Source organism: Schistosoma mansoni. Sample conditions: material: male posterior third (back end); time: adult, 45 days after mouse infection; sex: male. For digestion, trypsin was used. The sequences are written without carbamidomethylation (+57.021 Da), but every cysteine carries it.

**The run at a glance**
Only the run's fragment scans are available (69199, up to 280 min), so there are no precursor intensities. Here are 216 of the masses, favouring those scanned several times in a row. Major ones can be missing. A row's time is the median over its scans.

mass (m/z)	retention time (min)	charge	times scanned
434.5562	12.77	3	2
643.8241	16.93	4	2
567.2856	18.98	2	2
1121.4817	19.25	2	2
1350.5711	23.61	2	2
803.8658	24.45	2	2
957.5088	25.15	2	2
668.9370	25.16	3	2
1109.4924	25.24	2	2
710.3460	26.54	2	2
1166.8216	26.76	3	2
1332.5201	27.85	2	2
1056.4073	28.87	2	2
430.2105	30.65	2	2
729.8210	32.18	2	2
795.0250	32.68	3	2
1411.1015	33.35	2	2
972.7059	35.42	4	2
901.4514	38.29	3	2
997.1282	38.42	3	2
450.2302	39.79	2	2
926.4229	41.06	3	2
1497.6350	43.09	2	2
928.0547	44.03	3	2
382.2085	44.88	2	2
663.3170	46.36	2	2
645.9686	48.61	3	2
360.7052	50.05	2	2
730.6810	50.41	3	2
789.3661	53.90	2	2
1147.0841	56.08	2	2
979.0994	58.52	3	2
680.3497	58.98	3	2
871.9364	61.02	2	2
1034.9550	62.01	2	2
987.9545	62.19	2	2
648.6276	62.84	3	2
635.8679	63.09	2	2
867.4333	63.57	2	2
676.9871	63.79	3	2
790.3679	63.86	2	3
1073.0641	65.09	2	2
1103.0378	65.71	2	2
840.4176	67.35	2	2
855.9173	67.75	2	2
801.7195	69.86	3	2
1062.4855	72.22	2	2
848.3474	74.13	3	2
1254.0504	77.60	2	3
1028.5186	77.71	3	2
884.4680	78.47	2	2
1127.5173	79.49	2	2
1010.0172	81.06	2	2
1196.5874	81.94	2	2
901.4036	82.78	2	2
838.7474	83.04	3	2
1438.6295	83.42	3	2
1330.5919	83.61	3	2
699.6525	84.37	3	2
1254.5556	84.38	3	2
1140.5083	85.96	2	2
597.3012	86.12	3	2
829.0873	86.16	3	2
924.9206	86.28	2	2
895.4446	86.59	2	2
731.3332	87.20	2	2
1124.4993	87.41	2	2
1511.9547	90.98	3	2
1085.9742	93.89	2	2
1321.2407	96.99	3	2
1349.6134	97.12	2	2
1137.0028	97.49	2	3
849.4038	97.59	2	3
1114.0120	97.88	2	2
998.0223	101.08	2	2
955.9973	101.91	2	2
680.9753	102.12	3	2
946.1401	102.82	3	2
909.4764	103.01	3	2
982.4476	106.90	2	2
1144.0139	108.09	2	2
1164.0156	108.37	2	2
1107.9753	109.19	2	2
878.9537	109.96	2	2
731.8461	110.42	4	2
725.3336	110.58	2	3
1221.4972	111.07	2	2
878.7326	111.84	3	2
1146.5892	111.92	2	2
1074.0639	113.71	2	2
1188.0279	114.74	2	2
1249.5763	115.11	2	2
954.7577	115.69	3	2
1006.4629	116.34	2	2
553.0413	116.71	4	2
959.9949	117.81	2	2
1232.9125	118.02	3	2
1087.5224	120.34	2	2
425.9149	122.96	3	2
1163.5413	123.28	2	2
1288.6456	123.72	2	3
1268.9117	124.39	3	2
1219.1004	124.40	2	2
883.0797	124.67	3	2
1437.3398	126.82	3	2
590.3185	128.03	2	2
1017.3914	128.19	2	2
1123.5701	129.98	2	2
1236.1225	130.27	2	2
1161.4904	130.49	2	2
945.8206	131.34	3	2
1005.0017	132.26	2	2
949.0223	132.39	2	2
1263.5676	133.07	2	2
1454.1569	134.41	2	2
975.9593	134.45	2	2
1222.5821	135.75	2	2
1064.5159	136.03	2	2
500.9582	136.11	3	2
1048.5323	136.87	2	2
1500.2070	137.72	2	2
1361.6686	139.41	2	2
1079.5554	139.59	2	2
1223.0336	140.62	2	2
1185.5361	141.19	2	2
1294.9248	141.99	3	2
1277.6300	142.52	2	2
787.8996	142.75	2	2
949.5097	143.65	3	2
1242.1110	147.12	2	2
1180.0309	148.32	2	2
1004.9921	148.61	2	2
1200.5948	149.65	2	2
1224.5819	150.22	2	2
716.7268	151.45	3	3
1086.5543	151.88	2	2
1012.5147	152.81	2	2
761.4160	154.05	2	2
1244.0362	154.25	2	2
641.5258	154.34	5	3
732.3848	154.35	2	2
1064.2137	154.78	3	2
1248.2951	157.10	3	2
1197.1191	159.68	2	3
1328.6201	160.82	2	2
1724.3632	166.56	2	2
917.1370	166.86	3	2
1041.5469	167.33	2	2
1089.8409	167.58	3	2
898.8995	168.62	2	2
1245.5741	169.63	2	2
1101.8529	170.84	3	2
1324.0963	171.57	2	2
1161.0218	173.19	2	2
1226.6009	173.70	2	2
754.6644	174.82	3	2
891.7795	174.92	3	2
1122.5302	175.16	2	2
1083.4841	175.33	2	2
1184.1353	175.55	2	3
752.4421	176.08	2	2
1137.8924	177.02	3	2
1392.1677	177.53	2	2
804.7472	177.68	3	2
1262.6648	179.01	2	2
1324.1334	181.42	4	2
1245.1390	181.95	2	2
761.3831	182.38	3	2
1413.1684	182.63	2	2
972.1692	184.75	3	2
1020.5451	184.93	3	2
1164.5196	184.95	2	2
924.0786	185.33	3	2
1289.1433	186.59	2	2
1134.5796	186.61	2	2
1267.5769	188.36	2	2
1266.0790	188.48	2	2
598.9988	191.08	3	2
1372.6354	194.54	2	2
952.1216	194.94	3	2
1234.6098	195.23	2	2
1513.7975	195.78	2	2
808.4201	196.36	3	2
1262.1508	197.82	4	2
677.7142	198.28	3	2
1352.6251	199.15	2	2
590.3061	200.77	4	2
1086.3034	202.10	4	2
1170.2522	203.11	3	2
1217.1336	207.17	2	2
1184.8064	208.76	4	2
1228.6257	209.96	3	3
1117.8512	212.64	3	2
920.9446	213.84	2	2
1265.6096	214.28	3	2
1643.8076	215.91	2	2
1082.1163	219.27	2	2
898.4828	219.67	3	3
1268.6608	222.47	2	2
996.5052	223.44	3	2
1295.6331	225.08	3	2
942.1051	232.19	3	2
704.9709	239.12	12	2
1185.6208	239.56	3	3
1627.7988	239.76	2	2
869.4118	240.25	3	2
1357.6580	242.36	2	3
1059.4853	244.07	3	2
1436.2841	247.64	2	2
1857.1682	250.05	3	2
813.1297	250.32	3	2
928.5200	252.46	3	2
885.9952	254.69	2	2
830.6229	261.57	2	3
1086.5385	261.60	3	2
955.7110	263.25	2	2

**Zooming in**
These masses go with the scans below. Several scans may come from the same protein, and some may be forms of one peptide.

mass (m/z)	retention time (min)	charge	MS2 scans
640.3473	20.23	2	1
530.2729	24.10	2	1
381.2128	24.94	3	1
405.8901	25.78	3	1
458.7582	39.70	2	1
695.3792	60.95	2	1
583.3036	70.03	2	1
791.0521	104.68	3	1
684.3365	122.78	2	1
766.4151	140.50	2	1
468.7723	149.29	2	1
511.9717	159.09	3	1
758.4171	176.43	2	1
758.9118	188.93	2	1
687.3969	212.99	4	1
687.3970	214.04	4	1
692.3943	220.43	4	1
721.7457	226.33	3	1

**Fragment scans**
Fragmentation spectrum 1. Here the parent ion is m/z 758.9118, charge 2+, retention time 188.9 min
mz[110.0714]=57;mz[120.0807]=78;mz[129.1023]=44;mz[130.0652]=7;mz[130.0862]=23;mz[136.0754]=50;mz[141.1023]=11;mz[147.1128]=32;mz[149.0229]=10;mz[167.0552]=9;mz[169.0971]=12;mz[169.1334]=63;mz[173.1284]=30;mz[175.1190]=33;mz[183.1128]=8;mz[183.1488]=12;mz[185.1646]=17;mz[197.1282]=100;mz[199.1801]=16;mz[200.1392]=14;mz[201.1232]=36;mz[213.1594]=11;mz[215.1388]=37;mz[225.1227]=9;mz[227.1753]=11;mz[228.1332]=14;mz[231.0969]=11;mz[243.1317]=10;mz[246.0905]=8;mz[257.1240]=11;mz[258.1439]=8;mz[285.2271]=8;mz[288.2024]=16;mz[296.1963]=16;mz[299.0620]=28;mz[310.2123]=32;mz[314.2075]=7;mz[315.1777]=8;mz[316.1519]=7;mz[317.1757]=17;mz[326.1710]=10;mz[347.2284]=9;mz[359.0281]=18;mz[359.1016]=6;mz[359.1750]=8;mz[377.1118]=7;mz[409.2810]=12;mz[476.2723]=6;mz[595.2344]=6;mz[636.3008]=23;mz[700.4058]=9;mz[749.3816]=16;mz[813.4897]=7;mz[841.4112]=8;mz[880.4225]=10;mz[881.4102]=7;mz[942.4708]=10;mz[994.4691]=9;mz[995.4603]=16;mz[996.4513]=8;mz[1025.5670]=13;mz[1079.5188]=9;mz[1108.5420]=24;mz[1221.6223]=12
Assignments:
y1 +K: 147.11
y3 +SL: 347.23
y4 +E: 476.27
y5 +C: 636.30
y6 +I: 749.38
y7 +M: 880.42
y8 +N[Deamidated]: 995.46
y9 +L: 1108.54
y10 +L: 1221.62
b2 +VP: 197.13
b3 +V: 296.20
b4 +L: 409.28
y1-18: 129.10
y1-17: 130.09
a2: 169.13
internal PVL: 310.21
internal CES-18: 359.10
internal CES: 377.11
Sequence: VPVLLN[Deamidated]MICESLK
P(correct): 0.95
Lower-ranked matches: none

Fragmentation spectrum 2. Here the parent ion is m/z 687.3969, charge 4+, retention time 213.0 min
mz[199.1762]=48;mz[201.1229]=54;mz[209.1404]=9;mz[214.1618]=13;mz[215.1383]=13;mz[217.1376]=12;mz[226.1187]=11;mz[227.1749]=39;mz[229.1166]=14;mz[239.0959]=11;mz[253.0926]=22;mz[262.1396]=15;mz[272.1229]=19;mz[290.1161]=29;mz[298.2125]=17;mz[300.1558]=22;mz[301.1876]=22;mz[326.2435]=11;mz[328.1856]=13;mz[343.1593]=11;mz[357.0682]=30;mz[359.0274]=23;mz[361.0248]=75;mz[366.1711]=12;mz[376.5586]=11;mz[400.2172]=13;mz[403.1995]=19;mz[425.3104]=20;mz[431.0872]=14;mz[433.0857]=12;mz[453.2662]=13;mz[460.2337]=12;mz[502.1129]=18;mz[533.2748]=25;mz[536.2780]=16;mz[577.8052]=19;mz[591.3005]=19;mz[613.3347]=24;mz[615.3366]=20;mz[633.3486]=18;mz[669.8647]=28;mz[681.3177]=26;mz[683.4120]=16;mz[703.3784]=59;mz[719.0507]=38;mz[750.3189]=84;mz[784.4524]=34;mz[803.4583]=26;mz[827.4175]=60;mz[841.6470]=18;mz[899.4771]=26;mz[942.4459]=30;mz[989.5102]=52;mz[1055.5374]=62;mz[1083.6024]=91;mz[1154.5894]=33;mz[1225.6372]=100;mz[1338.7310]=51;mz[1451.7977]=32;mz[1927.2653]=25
Assignments:
y2 +DK: 262.14
y5 +TDL: 591.30
y7 +HV: 827.42
y8 +D: 942.45
y9 +I: 1055.54
y10 +V: 1154.59
y10(2+): 577.81
y11 +A: 1225.64
y11(2+): 613.33
y12 +I: 1338.73
y12(2+): 669.86
y13 +L: 1451.80
b7: 683.41
b8 +T: 784.45
b11 +LAD: 1083.60
internal VGD: 272.12
internal LIA: 298.21
internal LAD: 300.16
internal LVL: 326.24
internal DLV: 328.19
internal AVGD: 343.16
internal VGDK: 400.22
Sequence: LAVGDKVTLADLVLIAVIDHVTDLDK
P(correct): 0.90
Lower-ranked matches: none

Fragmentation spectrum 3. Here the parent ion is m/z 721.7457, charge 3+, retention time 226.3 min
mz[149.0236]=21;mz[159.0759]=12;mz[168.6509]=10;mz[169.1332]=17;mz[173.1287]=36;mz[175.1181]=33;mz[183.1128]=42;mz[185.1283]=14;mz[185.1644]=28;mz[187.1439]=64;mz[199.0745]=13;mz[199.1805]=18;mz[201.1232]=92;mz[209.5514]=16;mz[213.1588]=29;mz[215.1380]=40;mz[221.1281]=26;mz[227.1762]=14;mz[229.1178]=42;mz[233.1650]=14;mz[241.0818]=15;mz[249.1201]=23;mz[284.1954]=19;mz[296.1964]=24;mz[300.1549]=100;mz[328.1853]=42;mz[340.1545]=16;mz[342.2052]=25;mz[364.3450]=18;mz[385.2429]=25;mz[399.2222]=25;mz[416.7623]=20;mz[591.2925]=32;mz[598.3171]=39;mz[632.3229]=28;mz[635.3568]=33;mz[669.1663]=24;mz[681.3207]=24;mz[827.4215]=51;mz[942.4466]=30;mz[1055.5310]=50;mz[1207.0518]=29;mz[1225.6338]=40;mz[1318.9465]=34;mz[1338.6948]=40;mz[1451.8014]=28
Against scan 2, this peptide measures about 583.34 Da lighter. Recurring here: that scan's y5, y7, y8, y9, y11 and y13.
Assignments:
y5: 591.29
y7 +HV: 827.42
y8 +D: 942.45
y9 +I: 1055.53
y11 +AV: 1225.63
y13 +LI: 1451.80
b2 +VT: 201.12
b4 +LA: 385.24
b2-18: 183.11
b3-18: 296.20
a2: 173.13
internal IAV: 284.20
internal LAD: 300.15
internal DLV: 328.19
internal ADLV: 399.22
Sequence: VTLADLVLIAVIDHVTDLDK
P(correct): 0.90
Lower-ranked matches: none

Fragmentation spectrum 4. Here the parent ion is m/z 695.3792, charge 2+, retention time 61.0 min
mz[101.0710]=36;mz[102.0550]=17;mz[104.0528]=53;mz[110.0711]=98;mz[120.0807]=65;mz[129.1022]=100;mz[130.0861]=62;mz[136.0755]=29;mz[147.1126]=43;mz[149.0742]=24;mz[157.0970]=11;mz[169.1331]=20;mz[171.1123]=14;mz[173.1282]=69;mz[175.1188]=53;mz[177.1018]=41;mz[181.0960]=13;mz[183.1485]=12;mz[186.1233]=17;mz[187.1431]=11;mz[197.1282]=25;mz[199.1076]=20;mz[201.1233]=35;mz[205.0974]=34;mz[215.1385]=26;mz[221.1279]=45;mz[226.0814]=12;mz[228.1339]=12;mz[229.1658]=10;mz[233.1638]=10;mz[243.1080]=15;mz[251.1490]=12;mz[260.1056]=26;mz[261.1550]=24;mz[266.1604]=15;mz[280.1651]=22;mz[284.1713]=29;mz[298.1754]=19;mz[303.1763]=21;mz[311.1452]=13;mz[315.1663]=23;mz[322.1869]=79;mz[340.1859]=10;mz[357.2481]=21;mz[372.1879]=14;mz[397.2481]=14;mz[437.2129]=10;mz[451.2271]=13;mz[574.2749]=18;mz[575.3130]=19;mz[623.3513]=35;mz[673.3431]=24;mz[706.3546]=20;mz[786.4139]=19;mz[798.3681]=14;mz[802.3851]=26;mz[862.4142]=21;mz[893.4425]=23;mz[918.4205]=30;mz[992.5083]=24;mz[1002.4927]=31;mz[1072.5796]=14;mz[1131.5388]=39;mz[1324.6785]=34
Assignments:
y1 +K: 147.11
y2 +H: 284.17
y5 +PEI: 623.35
y6 +Y: 786.41
y9 +TGK: 1072.58
b2 +GF: 205.10
y1-18: 129.10
y1-17: 130.09
y2-18: 266.16
a2: 177.10
internal PEI: 340.19
Imm-E: 102.06
Imm-H: 110.07
Imm-F: 120.08
Imm-Y: 136.08
Sequence: GFLTGKYPEIHK
P(correct): 0.99
Lower-ranked matches: none
Looks chimeric with: MQESLEVHDFR [z=2] - y1 175.12, b2 260.11, y2 322.19, y3 437.21, y4 574.27, y5 673.34, y6 802.39, y8 1002.49, y9 1131.54

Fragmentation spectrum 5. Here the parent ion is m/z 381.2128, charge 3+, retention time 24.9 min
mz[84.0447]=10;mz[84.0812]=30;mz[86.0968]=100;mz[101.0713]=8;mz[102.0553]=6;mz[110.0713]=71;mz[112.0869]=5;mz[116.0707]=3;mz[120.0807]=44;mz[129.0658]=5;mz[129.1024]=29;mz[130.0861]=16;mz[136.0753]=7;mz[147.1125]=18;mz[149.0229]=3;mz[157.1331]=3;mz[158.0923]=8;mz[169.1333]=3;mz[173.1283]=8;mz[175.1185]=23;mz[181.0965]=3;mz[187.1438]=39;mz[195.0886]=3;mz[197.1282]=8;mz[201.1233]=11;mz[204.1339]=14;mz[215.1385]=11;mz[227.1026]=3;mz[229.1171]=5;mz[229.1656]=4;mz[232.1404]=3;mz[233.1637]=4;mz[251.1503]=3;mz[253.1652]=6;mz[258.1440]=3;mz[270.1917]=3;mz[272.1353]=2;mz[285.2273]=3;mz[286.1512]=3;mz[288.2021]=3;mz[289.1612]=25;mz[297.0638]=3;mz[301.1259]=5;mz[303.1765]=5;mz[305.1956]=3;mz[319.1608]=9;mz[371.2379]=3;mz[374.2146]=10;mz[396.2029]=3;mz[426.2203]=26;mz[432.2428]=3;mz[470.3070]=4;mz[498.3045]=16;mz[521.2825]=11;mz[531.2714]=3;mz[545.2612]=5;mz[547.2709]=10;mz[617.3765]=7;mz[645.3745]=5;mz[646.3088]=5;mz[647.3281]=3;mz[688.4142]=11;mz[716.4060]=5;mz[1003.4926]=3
Assignments:
y1 +R: 175.12
y2 +G: 232.14
y3 +G: 289.16
y4 +H: 426.22
b2 +IR: 270.19
b4 +VE: 498.30
b5 +F: 645.37
b6 +A: 716.41
y1-17: 158.09
y3-17: 272.14
b2-17: 253.17
a4: 470.31
a5: 617.38
a6: 688.41
internal HG: 195.09
internal VE-28: 201.12
internal VE: 229.12
Imm-E-18: 84.04
Imm-L/I: 86.10
Imm-E: 102.06
Imm-H: 110.07
Imm-R-17: 112.09
Imm-F: 120.08
Sequence: IRVEFAHGGR
P(correct): 0.99
Lower-ranked matches: none

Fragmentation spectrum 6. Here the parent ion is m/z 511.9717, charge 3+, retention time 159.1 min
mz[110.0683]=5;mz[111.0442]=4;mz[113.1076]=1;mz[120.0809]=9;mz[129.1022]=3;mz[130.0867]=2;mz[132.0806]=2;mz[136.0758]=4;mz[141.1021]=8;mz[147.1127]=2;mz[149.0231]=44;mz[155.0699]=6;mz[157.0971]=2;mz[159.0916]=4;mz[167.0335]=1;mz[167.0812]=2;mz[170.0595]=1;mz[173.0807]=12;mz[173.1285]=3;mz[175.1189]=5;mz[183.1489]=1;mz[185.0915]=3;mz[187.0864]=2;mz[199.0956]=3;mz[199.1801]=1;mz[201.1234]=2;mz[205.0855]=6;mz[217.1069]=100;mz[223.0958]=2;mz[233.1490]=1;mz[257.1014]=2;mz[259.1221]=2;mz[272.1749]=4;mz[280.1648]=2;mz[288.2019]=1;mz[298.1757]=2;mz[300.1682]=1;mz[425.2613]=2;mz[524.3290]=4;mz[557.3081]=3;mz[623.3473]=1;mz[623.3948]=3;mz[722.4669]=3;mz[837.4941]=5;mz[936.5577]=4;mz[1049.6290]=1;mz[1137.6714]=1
Assignments:
y1 +R: 175.12
y3 +LH: 425.26
y4 +V: 524.33
y5 +V: 623.39
y6 +V: 722.47
y7 +D: 837.49
y8 +V: 936.56
y9 +L: 1049.63
b2 +LW: 300.17
a2: 272.17
Imm-H: 110.07
Imm-W: 159.09
Sequence: LWPSLVDVVVLHR picked at isotope +1
P(correct): 0.80
Lower-ranked matches: none

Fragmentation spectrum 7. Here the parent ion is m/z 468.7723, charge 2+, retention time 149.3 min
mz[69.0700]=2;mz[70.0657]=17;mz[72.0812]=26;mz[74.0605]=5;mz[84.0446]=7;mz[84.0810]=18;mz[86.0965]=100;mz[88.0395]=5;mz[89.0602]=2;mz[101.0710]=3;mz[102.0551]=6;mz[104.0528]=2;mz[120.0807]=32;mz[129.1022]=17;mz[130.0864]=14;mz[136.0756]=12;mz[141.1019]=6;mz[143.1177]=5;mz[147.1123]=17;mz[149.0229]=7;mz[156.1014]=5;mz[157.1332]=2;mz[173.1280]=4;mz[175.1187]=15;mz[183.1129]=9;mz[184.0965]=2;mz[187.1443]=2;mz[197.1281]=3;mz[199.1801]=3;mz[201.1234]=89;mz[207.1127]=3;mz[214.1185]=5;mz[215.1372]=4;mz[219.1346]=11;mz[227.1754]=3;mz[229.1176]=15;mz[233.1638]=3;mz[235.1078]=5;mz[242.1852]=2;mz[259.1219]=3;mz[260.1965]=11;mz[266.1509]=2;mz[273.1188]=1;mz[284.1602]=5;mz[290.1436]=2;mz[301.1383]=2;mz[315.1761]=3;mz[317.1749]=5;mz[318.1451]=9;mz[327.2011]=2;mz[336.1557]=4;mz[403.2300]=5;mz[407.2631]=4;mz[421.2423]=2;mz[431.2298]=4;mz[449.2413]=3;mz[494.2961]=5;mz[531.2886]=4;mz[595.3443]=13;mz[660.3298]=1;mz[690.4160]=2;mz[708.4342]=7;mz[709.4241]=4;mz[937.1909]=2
Assignments:
y1 +K: 147.11
y2 +L: 260.20
y3 +F: 407.26
y4 +S: 494.30
y5 +T: 595.34
y6 +L: 708.43
b2 +DL: 229.12
y1-18: 129.10
y1-17: 130.09
y2-18: 242.19
y6-18: 690.42
a1: 88.04
a2: 201.12
internal LT-28: 187.14
internal LT-18: 197.13
internal LL-28: 199.18
internal SF-28: 207.11
internal LT: 215.14
internal LL: 227.18
internal SF: 235.11
internal TSF-18: 318.15
internal TSF: 336.16
internal LTSF: 449.24
Imm-T: 74.06
Imm-K-17: 84.08
Imm-L/I: 86.10
Imm-F: 120.08
Sequence: DLLTSFLK
P(correct): 0.90
Lower-ranked matches: none
Looks chimeric with: VNIIMVAEGAIDR [z=3] - y1 175.12, b2 214.12, y2 290.14, b3 327.20, y3 403.23, y5 531.29, y6 660.33

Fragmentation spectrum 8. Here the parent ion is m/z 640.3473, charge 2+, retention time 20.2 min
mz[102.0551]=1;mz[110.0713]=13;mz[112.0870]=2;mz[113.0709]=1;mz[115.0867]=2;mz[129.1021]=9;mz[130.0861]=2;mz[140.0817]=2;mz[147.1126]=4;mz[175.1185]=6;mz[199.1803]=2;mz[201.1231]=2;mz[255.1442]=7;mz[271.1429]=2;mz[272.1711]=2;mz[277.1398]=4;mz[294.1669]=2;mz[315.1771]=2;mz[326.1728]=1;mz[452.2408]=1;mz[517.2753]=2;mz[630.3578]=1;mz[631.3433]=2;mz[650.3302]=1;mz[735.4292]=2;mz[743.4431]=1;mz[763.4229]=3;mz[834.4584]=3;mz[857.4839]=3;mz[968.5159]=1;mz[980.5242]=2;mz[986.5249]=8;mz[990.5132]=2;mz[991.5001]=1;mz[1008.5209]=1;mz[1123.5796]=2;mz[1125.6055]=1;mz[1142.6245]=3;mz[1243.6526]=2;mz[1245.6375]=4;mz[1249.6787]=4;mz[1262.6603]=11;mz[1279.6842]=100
Assignments:
y1 +R: 175.12
y2 +P: 272.17
y5 +ASS: 517.28
y6 +L: 630.36
y7 +L: 743.44
y8 +N: 857.48
y9 +E: 986.52
y10 +R: 1142.62
b2 +HR: 294.17
b5 +ENL: 650.33
b6 +L: 763.42
b7 +A: 834.46
b9 +SS: 1008.52
y2-17: 255.14
y9-18: 968.52
y10-17: 1125.61
b2-17: 277.14
b8-18(2+): 452.24
b9-18: 990.51
b9-17: 991.50
a6: 735.43
a9: 980.52
p-18(2+): 631.34
p: 1279.68
Imm-E: 102.06
Imm-H: 110.07
Imm-R-17: 112.09
Sequence: HRENLLASSPR
P(correct): 0.99
Lower-ranked matches: none

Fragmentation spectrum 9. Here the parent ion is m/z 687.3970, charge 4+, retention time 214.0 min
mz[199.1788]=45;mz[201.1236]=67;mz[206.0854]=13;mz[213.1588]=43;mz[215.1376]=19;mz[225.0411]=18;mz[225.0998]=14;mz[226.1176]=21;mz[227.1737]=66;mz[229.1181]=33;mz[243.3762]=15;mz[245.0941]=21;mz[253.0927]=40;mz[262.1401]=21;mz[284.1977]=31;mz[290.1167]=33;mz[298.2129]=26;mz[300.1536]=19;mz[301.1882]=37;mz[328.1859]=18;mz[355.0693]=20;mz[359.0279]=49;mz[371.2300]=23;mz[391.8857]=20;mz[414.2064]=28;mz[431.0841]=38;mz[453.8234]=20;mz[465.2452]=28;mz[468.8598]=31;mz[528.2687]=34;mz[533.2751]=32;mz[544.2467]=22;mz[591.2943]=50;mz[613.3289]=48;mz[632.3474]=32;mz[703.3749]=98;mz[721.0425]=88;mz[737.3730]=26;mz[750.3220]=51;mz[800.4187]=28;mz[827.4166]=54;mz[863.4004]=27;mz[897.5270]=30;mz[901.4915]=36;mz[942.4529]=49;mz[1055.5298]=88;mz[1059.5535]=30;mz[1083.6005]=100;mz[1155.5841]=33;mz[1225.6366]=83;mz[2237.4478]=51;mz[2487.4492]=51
Same precursor as scan 2. Shared peaks include scan 2's b11, y2, y5, y7, y8, y9, y11 and y11(2+).
Assignments:
y2 +DK: 262.14
y5 +TDL: 591.29
y7 +HV: 827.42
y8 +D: 942.45
y9 +I: 1055.53
y9(2+): 528.27
y11 +AV: 1225.64
y11(2+): 613.33
b3 +LAV: 284.20
b9: 897.53
b11 +AD: 1083.60
internal LIA: 298.21
internal LAD: 300.15
internal DLV: 328.19
internal VIDH: 465.25
Sequence: LAVGDKVTLADLVLIAVIDHVTDLDK
P(correct): 0.90
Lower-ranked matches: none

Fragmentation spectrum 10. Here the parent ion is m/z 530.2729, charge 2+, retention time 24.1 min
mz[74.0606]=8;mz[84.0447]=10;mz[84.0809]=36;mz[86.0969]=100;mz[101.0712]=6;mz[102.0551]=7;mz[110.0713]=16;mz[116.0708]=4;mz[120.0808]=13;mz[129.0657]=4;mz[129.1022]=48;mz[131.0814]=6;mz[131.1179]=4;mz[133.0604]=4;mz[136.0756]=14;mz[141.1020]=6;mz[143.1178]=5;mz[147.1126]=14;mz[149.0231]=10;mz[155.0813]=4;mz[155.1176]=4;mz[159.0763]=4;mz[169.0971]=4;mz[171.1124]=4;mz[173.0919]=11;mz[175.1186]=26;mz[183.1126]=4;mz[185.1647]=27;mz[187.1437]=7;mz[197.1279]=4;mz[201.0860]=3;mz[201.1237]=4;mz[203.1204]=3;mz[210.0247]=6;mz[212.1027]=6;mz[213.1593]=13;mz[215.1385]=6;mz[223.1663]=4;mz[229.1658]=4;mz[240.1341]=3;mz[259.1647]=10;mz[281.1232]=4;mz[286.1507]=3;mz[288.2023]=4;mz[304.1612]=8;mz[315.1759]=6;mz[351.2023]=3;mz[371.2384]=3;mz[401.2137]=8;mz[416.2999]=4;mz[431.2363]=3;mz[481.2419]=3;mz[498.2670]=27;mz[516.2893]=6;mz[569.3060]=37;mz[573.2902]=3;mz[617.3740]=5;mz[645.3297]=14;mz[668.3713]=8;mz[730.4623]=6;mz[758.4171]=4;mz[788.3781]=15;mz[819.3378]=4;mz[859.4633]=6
Assignments:
y1 +R: 175.12
y5: 573.29
y8 +GSA: 788.38
b2 +SA: 159.08
a2: 131.08
Imm-L/I: 86.10
Imm-H: 110.07
Imm-F: 120.08
Sequence: SAIGSAFHGGR
P(correct): 0.45
Lower-ranked matches: EATIENVQR, 0.20
The evidence is split between these peptides.

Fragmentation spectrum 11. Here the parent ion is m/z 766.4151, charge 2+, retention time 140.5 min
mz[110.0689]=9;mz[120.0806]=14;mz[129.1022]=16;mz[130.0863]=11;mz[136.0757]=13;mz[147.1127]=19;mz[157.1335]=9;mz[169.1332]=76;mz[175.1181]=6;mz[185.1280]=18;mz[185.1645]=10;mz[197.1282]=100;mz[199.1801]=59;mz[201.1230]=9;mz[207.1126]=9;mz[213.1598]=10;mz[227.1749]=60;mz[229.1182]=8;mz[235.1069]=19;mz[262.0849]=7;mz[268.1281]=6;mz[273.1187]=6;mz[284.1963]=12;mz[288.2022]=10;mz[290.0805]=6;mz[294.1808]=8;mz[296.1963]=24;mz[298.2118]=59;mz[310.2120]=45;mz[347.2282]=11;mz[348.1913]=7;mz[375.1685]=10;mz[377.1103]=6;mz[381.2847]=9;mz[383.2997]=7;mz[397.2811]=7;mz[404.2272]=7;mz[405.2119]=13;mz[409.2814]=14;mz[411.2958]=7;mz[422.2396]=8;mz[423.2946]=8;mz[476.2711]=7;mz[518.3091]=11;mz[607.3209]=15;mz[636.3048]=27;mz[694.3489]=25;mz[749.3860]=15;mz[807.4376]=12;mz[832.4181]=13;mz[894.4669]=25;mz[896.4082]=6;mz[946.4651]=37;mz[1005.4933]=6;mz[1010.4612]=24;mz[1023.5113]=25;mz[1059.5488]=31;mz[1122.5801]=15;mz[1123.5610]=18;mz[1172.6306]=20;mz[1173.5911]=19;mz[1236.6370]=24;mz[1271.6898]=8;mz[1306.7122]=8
Compared with scan 1, this peptide measures about 15.01 Da heavier. Recurring here: that scan's b2, b3, b4, y1, y3, y4, y5 and y6. Moved by the same mass: scan 1's y8 to 1010.46, y10 to 1236.64.
Assignments:
y1 +K: 147.11
y3 +SL: 347.23
y4 +E: 476.27
y5 +C: 636.30
y6 +I: 749.39
y8 +NM[Oxidation]: 1010.46
y10 +LL: 1236.64
b2 +VP: 197.13
b3 +V: 296.20
b4 +L: 409.28
y1-18: 129.10
y1-17: 130.09
y7-64: 832.42
y8-64: 946.47
y9-64: 1059.55
y10-64: 1172.63
a2: 169.13
a4: 381.28
internal PVL: 310.21
internal LNM[Oxidation]: 375.17
internal CES: 377.11
internal PVLL: 423.29
Sequence: VPVLLNM[Oxidation]ICESLK
P(correct): 0.99
Lower-ranked matches: none
Looks chimeric with: LIALVESLSGQQFK [z=2] - b2 227.17, y2 294.18, b3 298.21, b4 411.30, y3 422.24, y5 607.32, y6 694.35, y7 807.44, y8 894.47, y9 1023.51, y10 1122.58

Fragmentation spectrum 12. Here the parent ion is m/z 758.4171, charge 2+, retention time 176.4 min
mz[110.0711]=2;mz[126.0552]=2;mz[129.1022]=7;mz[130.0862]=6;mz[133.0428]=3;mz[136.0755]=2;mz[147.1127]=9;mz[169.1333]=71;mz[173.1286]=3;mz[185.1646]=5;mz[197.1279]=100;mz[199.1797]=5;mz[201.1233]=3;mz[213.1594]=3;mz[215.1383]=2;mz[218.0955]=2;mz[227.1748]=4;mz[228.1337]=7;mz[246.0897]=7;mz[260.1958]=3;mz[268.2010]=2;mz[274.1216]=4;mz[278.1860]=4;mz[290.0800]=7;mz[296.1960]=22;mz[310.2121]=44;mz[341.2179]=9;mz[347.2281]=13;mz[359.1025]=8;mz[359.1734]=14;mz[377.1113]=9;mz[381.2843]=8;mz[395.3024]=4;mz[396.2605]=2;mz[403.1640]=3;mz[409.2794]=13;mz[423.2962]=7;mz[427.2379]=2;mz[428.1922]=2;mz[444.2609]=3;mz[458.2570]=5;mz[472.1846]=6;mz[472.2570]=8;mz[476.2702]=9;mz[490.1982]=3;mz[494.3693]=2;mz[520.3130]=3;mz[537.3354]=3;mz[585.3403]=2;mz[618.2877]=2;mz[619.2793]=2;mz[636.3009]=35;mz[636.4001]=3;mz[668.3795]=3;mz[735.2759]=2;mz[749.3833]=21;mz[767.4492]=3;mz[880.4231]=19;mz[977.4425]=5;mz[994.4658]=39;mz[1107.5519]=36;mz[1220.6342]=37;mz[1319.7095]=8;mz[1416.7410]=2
Compared with scan 1, this peptide measures about 0.99 Da lighter. Recurring here: scan 1's b3, b4, y1, y3, y4, y5, y6 and y7. Moved by the same mass: that scan's y8 to 994.47, y9 to 1107.55, y10 to 1220.63.
Assignments:
y1 +K: 147.11
y2 +L: 260.20
y3 +S: 347.23
y4 +E: 476.27
y5 +C: 636.30
y6 +I: 749.38
y7 +M: 880.42
y8 +N: 994.47
y9 +L: 1107.55
y10 +L: 1220.63
y11 +V: 1319.71
b2 +VP: 197.13
b3 +V: 296.20
b4 +L: 409.28
b6 +LN: 636.40
b7 +M: 767.45
y1-18: 129.10
y1-17: 130.09
y4-18: 458.26
y5-18: 618.29
y5-17: 619.28
y8-17: 977.44
b3-18: 278.19
a2: 169.13
a3: 268.20
a4: 381.28
internal SL-28: 173.13
internal VL-28: 185.16
internal LL-28: 199.18
internal SL: 201.12
internal VL: 213.16
internal NM-28: 218.10
internal LL: 227.17
internal LN: 228.13
internal NM: 246.09
internal IC: 274.12
internal CE: 290.08
internal PVL: 310.21
internal LLN: 341.22
internal CES-18: 359.10
internal LNM: 359.17
internal CES: 377.11
internal ICE: 403.16
internal PVLL: 423.30
internal LLNM: 472.26
internal ICES: 490.20
internal PVLLN: 537.34
internal PVLLNM: 668.38
Imm-C(cam): 133.04
Sequence: VPVLLNMICESLK
P(correct): 0.99
Lower-ranked matches: none

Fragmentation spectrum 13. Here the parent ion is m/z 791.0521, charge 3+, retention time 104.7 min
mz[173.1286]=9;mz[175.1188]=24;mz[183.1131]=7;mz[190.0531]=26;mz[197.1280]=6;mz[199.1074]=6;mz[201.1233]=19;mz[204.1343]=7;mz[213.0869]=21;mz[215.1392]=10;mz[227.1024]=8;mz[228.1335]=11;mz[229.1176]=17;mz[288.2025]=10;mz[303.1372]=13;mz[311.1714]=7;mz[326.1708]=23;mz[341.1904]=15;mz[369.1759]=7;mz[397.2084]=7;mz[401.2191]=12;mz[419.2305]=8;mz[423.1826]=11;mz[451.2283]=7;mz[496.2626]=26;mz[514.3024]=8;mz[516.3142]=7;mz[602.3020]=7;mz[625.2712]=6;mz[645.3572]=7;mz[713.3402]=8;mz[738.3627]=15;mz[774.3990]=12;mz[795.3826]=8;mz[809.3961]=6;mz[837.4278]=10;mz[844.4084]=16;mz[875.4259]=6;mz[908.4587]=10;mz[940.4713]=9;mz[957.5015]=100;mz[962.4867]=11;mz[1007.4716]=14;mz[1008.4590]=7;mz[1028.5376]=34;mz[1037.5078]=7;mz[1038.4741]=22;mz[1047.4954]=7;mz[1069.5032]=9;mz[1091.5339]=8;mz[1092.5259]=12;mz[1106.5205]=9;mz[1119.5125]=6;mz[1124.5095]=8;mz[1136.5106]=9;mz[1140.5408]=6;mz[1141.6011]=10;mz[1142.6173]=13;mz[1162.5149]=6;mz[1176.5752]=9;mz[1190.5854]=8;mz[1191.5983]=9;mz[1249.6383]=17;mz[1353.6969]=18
Assignments:
y1 +R: 175.12
y4 +PHS: 496.26
y7 +NNI: 837.43
b1 +[Acetyl]-M[Oxidation]: 190.05
b2 +L: 303.14
Sequence: [Acetyl]-M[Oxidation]LATM[Oxidation]DEANKELINNIPHSR
P(correct): 0.90
Lower-ranked matches: none

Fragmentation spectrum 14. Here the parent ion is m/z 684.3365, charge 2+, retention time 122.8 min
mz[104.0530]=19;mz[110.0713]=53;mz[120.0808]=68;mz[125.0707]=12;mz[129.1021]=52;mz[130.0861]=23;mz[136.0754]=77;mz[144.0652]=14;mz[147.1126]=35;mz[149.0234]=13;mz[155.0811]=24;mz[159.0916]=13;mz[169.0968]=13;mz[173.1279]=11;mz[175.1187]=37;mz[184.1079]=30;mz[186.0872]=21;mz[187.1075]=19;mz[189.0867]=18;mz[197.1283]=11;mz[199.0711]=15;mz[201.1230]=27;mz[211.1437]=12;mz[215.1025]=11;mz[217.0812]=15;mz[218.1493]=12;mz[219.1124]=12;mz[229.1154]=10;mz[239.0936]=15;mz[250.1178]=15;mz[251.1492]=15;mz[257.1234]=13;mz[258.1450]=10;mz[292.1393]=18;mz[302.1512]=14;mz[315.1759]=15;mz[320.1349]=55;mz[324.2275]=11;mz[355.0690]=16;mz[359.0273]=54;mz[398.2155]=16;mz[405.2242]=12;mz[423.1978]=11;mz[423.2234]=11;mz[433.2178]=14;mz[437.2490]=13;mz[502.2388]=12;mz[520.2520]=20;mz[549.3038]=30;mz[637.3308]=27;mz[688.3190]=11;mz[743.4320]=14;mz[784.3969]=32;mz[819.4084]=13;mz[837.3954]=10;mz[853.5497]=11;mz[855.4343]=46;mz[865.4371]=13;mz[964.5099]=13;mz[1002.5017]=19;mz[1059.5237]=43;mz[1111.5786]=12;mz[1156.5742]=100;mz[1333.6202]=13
Assignments:
y1 +R: 175.12
y3 +YV: 437.25
y5 +AE: 637.33
y6 +F: 784.40
y7 +A: 855.43
y8 +F: 1002.50
y9 +G: 1059.52
y10 +P: 1156.57
a2: 184.11
internal PGF: 302.15
internal PGFAF: 520.25
Imm-F: 120.08
Imm-Y: 136.08
Sequence: NPPGFAFAEYVR
P(correct): 0.90
Lower-ranked matches: none

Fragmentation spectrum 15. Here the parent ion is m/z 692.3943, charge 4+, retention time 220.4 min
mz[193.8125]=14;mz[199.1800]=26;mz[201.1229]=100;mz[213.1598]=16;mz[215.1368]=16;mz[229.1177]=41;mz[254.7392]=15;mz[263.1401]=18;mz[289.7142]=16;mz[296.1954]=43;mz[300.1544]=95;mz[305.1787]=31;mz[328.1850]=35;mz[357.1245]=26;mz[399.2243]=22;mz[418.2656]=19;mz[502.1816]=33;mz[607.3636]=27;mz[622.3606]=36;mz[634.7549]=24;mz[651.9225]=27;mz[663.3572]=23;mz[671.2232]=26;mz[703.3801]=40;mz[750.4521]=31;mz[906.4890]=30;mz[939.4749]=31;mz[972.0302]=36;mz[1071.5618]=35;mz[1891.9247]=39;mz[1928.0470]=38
Assignments:
y3 +TGK: 305.18
y4 +L: 418.27
y6 +GF: 622.36
y7 +K: 750.45
b2 +VT: 201.12
y17-17(2+): 906.49
b3-18: 296.20
internal LAD: 300.15
internal DLV: 328.19
internal ADLV: 399.22
Sequence: VTLADLVLIAVIDHVTDLDKGFLTGK
P(correct): 0.60
Lower-ranked matches: none

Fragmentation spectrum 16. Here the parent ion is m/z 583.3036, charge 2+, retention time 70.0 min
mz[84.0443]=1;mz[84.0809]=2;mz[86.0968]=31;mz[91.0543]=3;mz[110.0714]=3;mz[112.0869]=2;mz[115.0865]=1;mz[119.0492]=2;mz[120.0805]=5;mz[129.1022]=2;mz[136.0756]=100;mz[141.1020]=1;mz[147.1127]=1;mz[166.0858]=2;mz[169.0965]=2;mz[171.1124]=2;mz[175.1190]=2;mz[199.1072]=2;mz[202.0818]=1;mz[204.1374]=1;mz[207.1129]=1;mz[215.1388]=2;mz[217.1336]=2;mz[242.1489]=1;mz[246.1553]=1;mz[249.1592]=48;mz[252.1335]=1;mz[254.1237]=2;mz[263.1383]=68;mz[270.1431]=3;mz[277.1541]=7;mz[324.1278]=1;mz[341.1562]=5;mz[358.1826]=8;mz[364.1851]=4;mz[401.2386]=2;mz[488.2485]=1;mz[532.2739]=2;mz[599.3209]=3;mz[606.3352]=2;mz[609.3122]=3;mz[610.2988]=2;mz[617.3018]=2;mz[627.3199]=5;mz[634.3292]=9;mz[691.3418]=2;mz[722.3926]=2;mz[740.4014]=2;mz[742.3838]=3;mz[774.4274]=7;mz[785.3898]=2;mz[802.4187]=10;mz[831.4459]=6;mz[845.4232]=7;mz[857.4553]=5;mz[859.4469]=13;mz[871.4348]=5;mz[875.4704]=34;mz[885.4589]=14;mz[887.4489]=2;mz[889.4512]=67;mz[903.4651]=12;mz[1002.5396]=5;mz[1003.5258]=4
Assignments:
y1 +F: 166.09
y2 +P: 263.14
y5 +PAT: 532.27
y8 +SNR: 889.45
y9 +L: 1002.54
b2 +YL: 277.15
b3 +S: 364.19
b5 +NR: 634.33
b7 +PA: 802.42
b8 +T: 903.47
y8-18: 871.43
b5-17: 617.30
b7-17: 785.39
b8-18: 885.46
a2: 249.16
a5: 606.34
a7: 774.43
a8: 875.47
internal PA-28: 141.10
internal PA: 169.10
internal TP-28: 171.11
internal TP: 199.11
internal SN: 202.08
internal PAT-18: 252.13
internal PAT: 270.14
internal SNR: 358.18
Imm-L/I: 86.10
Imm-R-17: 112.09
Imm-F: 120.08
Imm-Y: 136.08
Sequence: YLSNRPATPF
P(correct): 0.99
Lower-ranked matches: none

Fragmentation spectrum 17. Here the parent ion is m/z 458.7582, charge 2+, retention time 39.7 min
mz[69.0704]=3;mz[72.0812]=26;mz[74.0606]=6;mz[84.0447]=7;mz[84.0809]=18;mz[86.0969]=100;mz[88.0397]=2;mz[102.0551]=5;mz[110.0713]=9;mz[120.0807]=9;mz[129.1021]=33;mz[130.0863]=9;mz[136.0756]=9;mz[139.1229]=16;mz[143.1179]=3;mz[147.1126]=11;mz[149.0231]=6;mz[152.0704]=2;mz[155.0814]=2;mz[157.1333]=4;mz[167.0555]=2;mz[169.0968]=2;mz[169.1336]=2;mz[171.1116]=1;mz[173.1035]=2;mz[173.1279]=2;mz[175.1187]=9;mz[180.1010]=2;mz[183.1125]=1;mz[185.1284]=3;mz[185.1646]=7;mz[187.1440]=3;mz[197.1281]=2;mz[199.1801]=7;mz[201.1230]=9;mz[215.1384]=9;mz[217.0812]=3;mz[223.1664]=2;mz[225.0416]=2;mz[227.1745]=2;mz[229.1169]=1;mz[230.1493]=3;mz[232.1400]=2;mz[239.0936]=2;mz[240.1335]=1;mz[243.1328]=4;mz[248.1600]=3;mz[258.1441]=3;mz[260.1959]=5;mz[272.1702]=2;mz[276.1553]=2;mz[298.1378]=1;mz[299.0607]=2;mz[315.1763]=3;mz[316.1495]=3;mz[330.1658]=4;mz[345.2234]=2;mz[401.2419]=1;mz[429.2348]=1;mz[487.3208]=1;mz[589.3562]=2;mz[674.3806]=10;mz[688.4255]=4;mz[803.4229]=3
Assignments:
y1 +R: 175.12
y2 +G: 232.14
y3 +I: 345.22
y6 +SEI: 674.38
y7 +E: 803.42
b2 +IE: 243.13
b3 +S: 330.17
a2: 215.14
Imm-E-18: 84.04
Imm-L/I: 86.10
Imm-E: 102.06
Sequence: IESEIIGR
P(correct): 0.80
Lower-ranked matches: none

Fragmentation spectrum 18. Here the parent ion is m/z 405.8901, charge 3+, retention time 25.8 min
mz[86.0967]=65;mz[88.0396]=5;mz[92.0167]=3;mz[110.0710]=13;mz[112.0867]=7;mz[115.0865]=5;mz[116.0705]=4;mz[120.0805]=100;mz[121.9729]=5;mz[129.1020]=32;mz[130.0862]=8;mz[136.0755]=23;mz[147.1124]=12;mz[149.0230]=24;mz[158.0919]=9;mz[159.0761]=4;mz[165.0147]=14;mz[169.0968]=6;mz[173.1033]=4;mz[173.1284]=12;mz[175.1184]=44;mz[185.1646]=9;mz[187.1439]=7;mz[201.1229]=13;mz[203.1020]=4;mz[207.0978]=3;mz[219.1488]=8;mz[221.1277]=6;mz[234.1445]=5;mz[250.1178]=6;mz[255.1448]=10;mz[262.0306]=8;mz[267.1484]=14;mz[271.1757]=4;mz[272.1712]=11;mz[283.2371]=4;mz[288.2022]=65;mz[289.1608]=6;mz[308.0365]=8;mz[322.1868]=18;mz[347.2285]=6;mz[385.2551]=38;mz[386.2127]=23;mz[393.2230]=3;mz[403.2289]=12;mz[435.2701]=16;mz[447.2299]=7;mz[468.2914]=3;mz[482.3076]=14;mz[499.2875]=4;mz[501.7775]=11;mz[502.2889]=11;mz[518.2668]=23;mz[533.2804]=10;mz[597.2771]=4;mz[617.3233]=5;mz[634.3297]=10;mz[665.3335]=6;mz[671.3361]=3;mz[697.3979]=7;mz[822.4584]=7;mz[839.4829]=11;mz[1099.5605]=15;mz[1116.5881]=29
Assignments:
y1 +R: 175.12
y2 +P: 272.17
y3 +I: 385.26
y4 +P: 482.31
y7 +SNR: 839.48
y8(2+) +Y: 501.78
y9 +N: 1116.59
y1-17: 158.09
y2-17: 255.14
y7-17: 822.46
y9-17: 1099.56
Imm-L/I: 86.10
Imm-R-17: 112.09
Imm-Y: 136.08
Sequence: VNYSNRPIPR
P(correct): 0.99
Lower-ranked matches: none

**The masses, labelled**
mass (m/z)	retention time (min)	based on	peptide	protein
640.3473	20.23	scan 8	HRENLLASSPR	GST28
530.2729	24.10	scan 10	SAIGSAFHGGR (only a guess)	Putative arginine/serine-rich splicing factor (G4VGX2), if the peptide is right
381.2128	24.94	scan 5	IRVEFAHGGR	Putative arginine/serine-rich splicing factor (G4VGX2)
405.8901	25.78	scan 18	VNYSNRPIPR	Voltage-gated hydrogen channel 1 (G4LWE5)
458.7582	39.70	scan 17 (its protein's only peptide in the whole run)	IESEIIGR (uncertain)	Putative tetraspanin (A0A3Q0KF36), if the peptide is right (rests on one peptide)
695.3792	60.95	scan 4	GFLTGKYPEIHK	GST28
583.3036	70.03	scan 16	YLSNRPATPF	GST28
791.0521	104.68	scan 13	[Acetyl]-M[Oxidation]LATM[Oxidation]DEANKELINNIPHSR	Voltage-gated hydrogen channel 1 (G4LWE5)
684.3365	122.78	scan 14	NPPGFAFAEYVR	Putative arginine/serine-rich splicing factor (G4VGX2)
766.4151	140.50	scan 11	VPVLLNM[Oxidation]ICESLK	GST28
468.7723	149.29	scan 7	DLLTSFLK	-
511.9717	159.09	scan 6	LWPSLVDVVVLHR picked at isotope +1 (uncertain)	Molybdopterin synthase sulfur carrier subunit (A0A5K4F8J9), if the peptide is right
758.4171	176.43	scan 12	VPVLLNMICESLK	GST28
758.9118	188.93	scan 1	VPVLLN[Deamidated]MICESLK	GST28
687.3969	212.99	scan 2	LAVGDKVTLADLVLIAVIDHVTDLDK	GST28
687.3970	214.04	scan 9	LAVGDKVTLADLVLIAVIDHVTDLDK	GST28
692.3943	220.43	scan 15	VTLADLVLIAVIDHVTDLDKGFLTGK (uncertain)	GST28, if the peptide is right
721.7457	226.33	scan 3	VTLADLVLIAVIDHVTDLDK	GST28

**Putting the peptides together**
- Scans 1, 2, 3, 4, 8, 9, 11, 12 and 16: 6 peptides of Glutathione S-transferase class-mu 28 kDa isozyme (GST28, P09792). These scans cover residues 132-144, 150-198 and 202-211 of its 211 residues. Scan 15 may belong here too.
- Scans 5 and 14: 2 peptides of Putative arginine/serine-rich splicing factor (G4VGX2). These scans cover residues 44-55 and 76-85 of its 279 residues. Scan 10 may belong here too.
- Scans 13 and 18: 2 peptides of Voltage-gated hydrogen channel 1 (G4LWE5). These scans cover residues 1-20 and 263-272 of its 279 residues.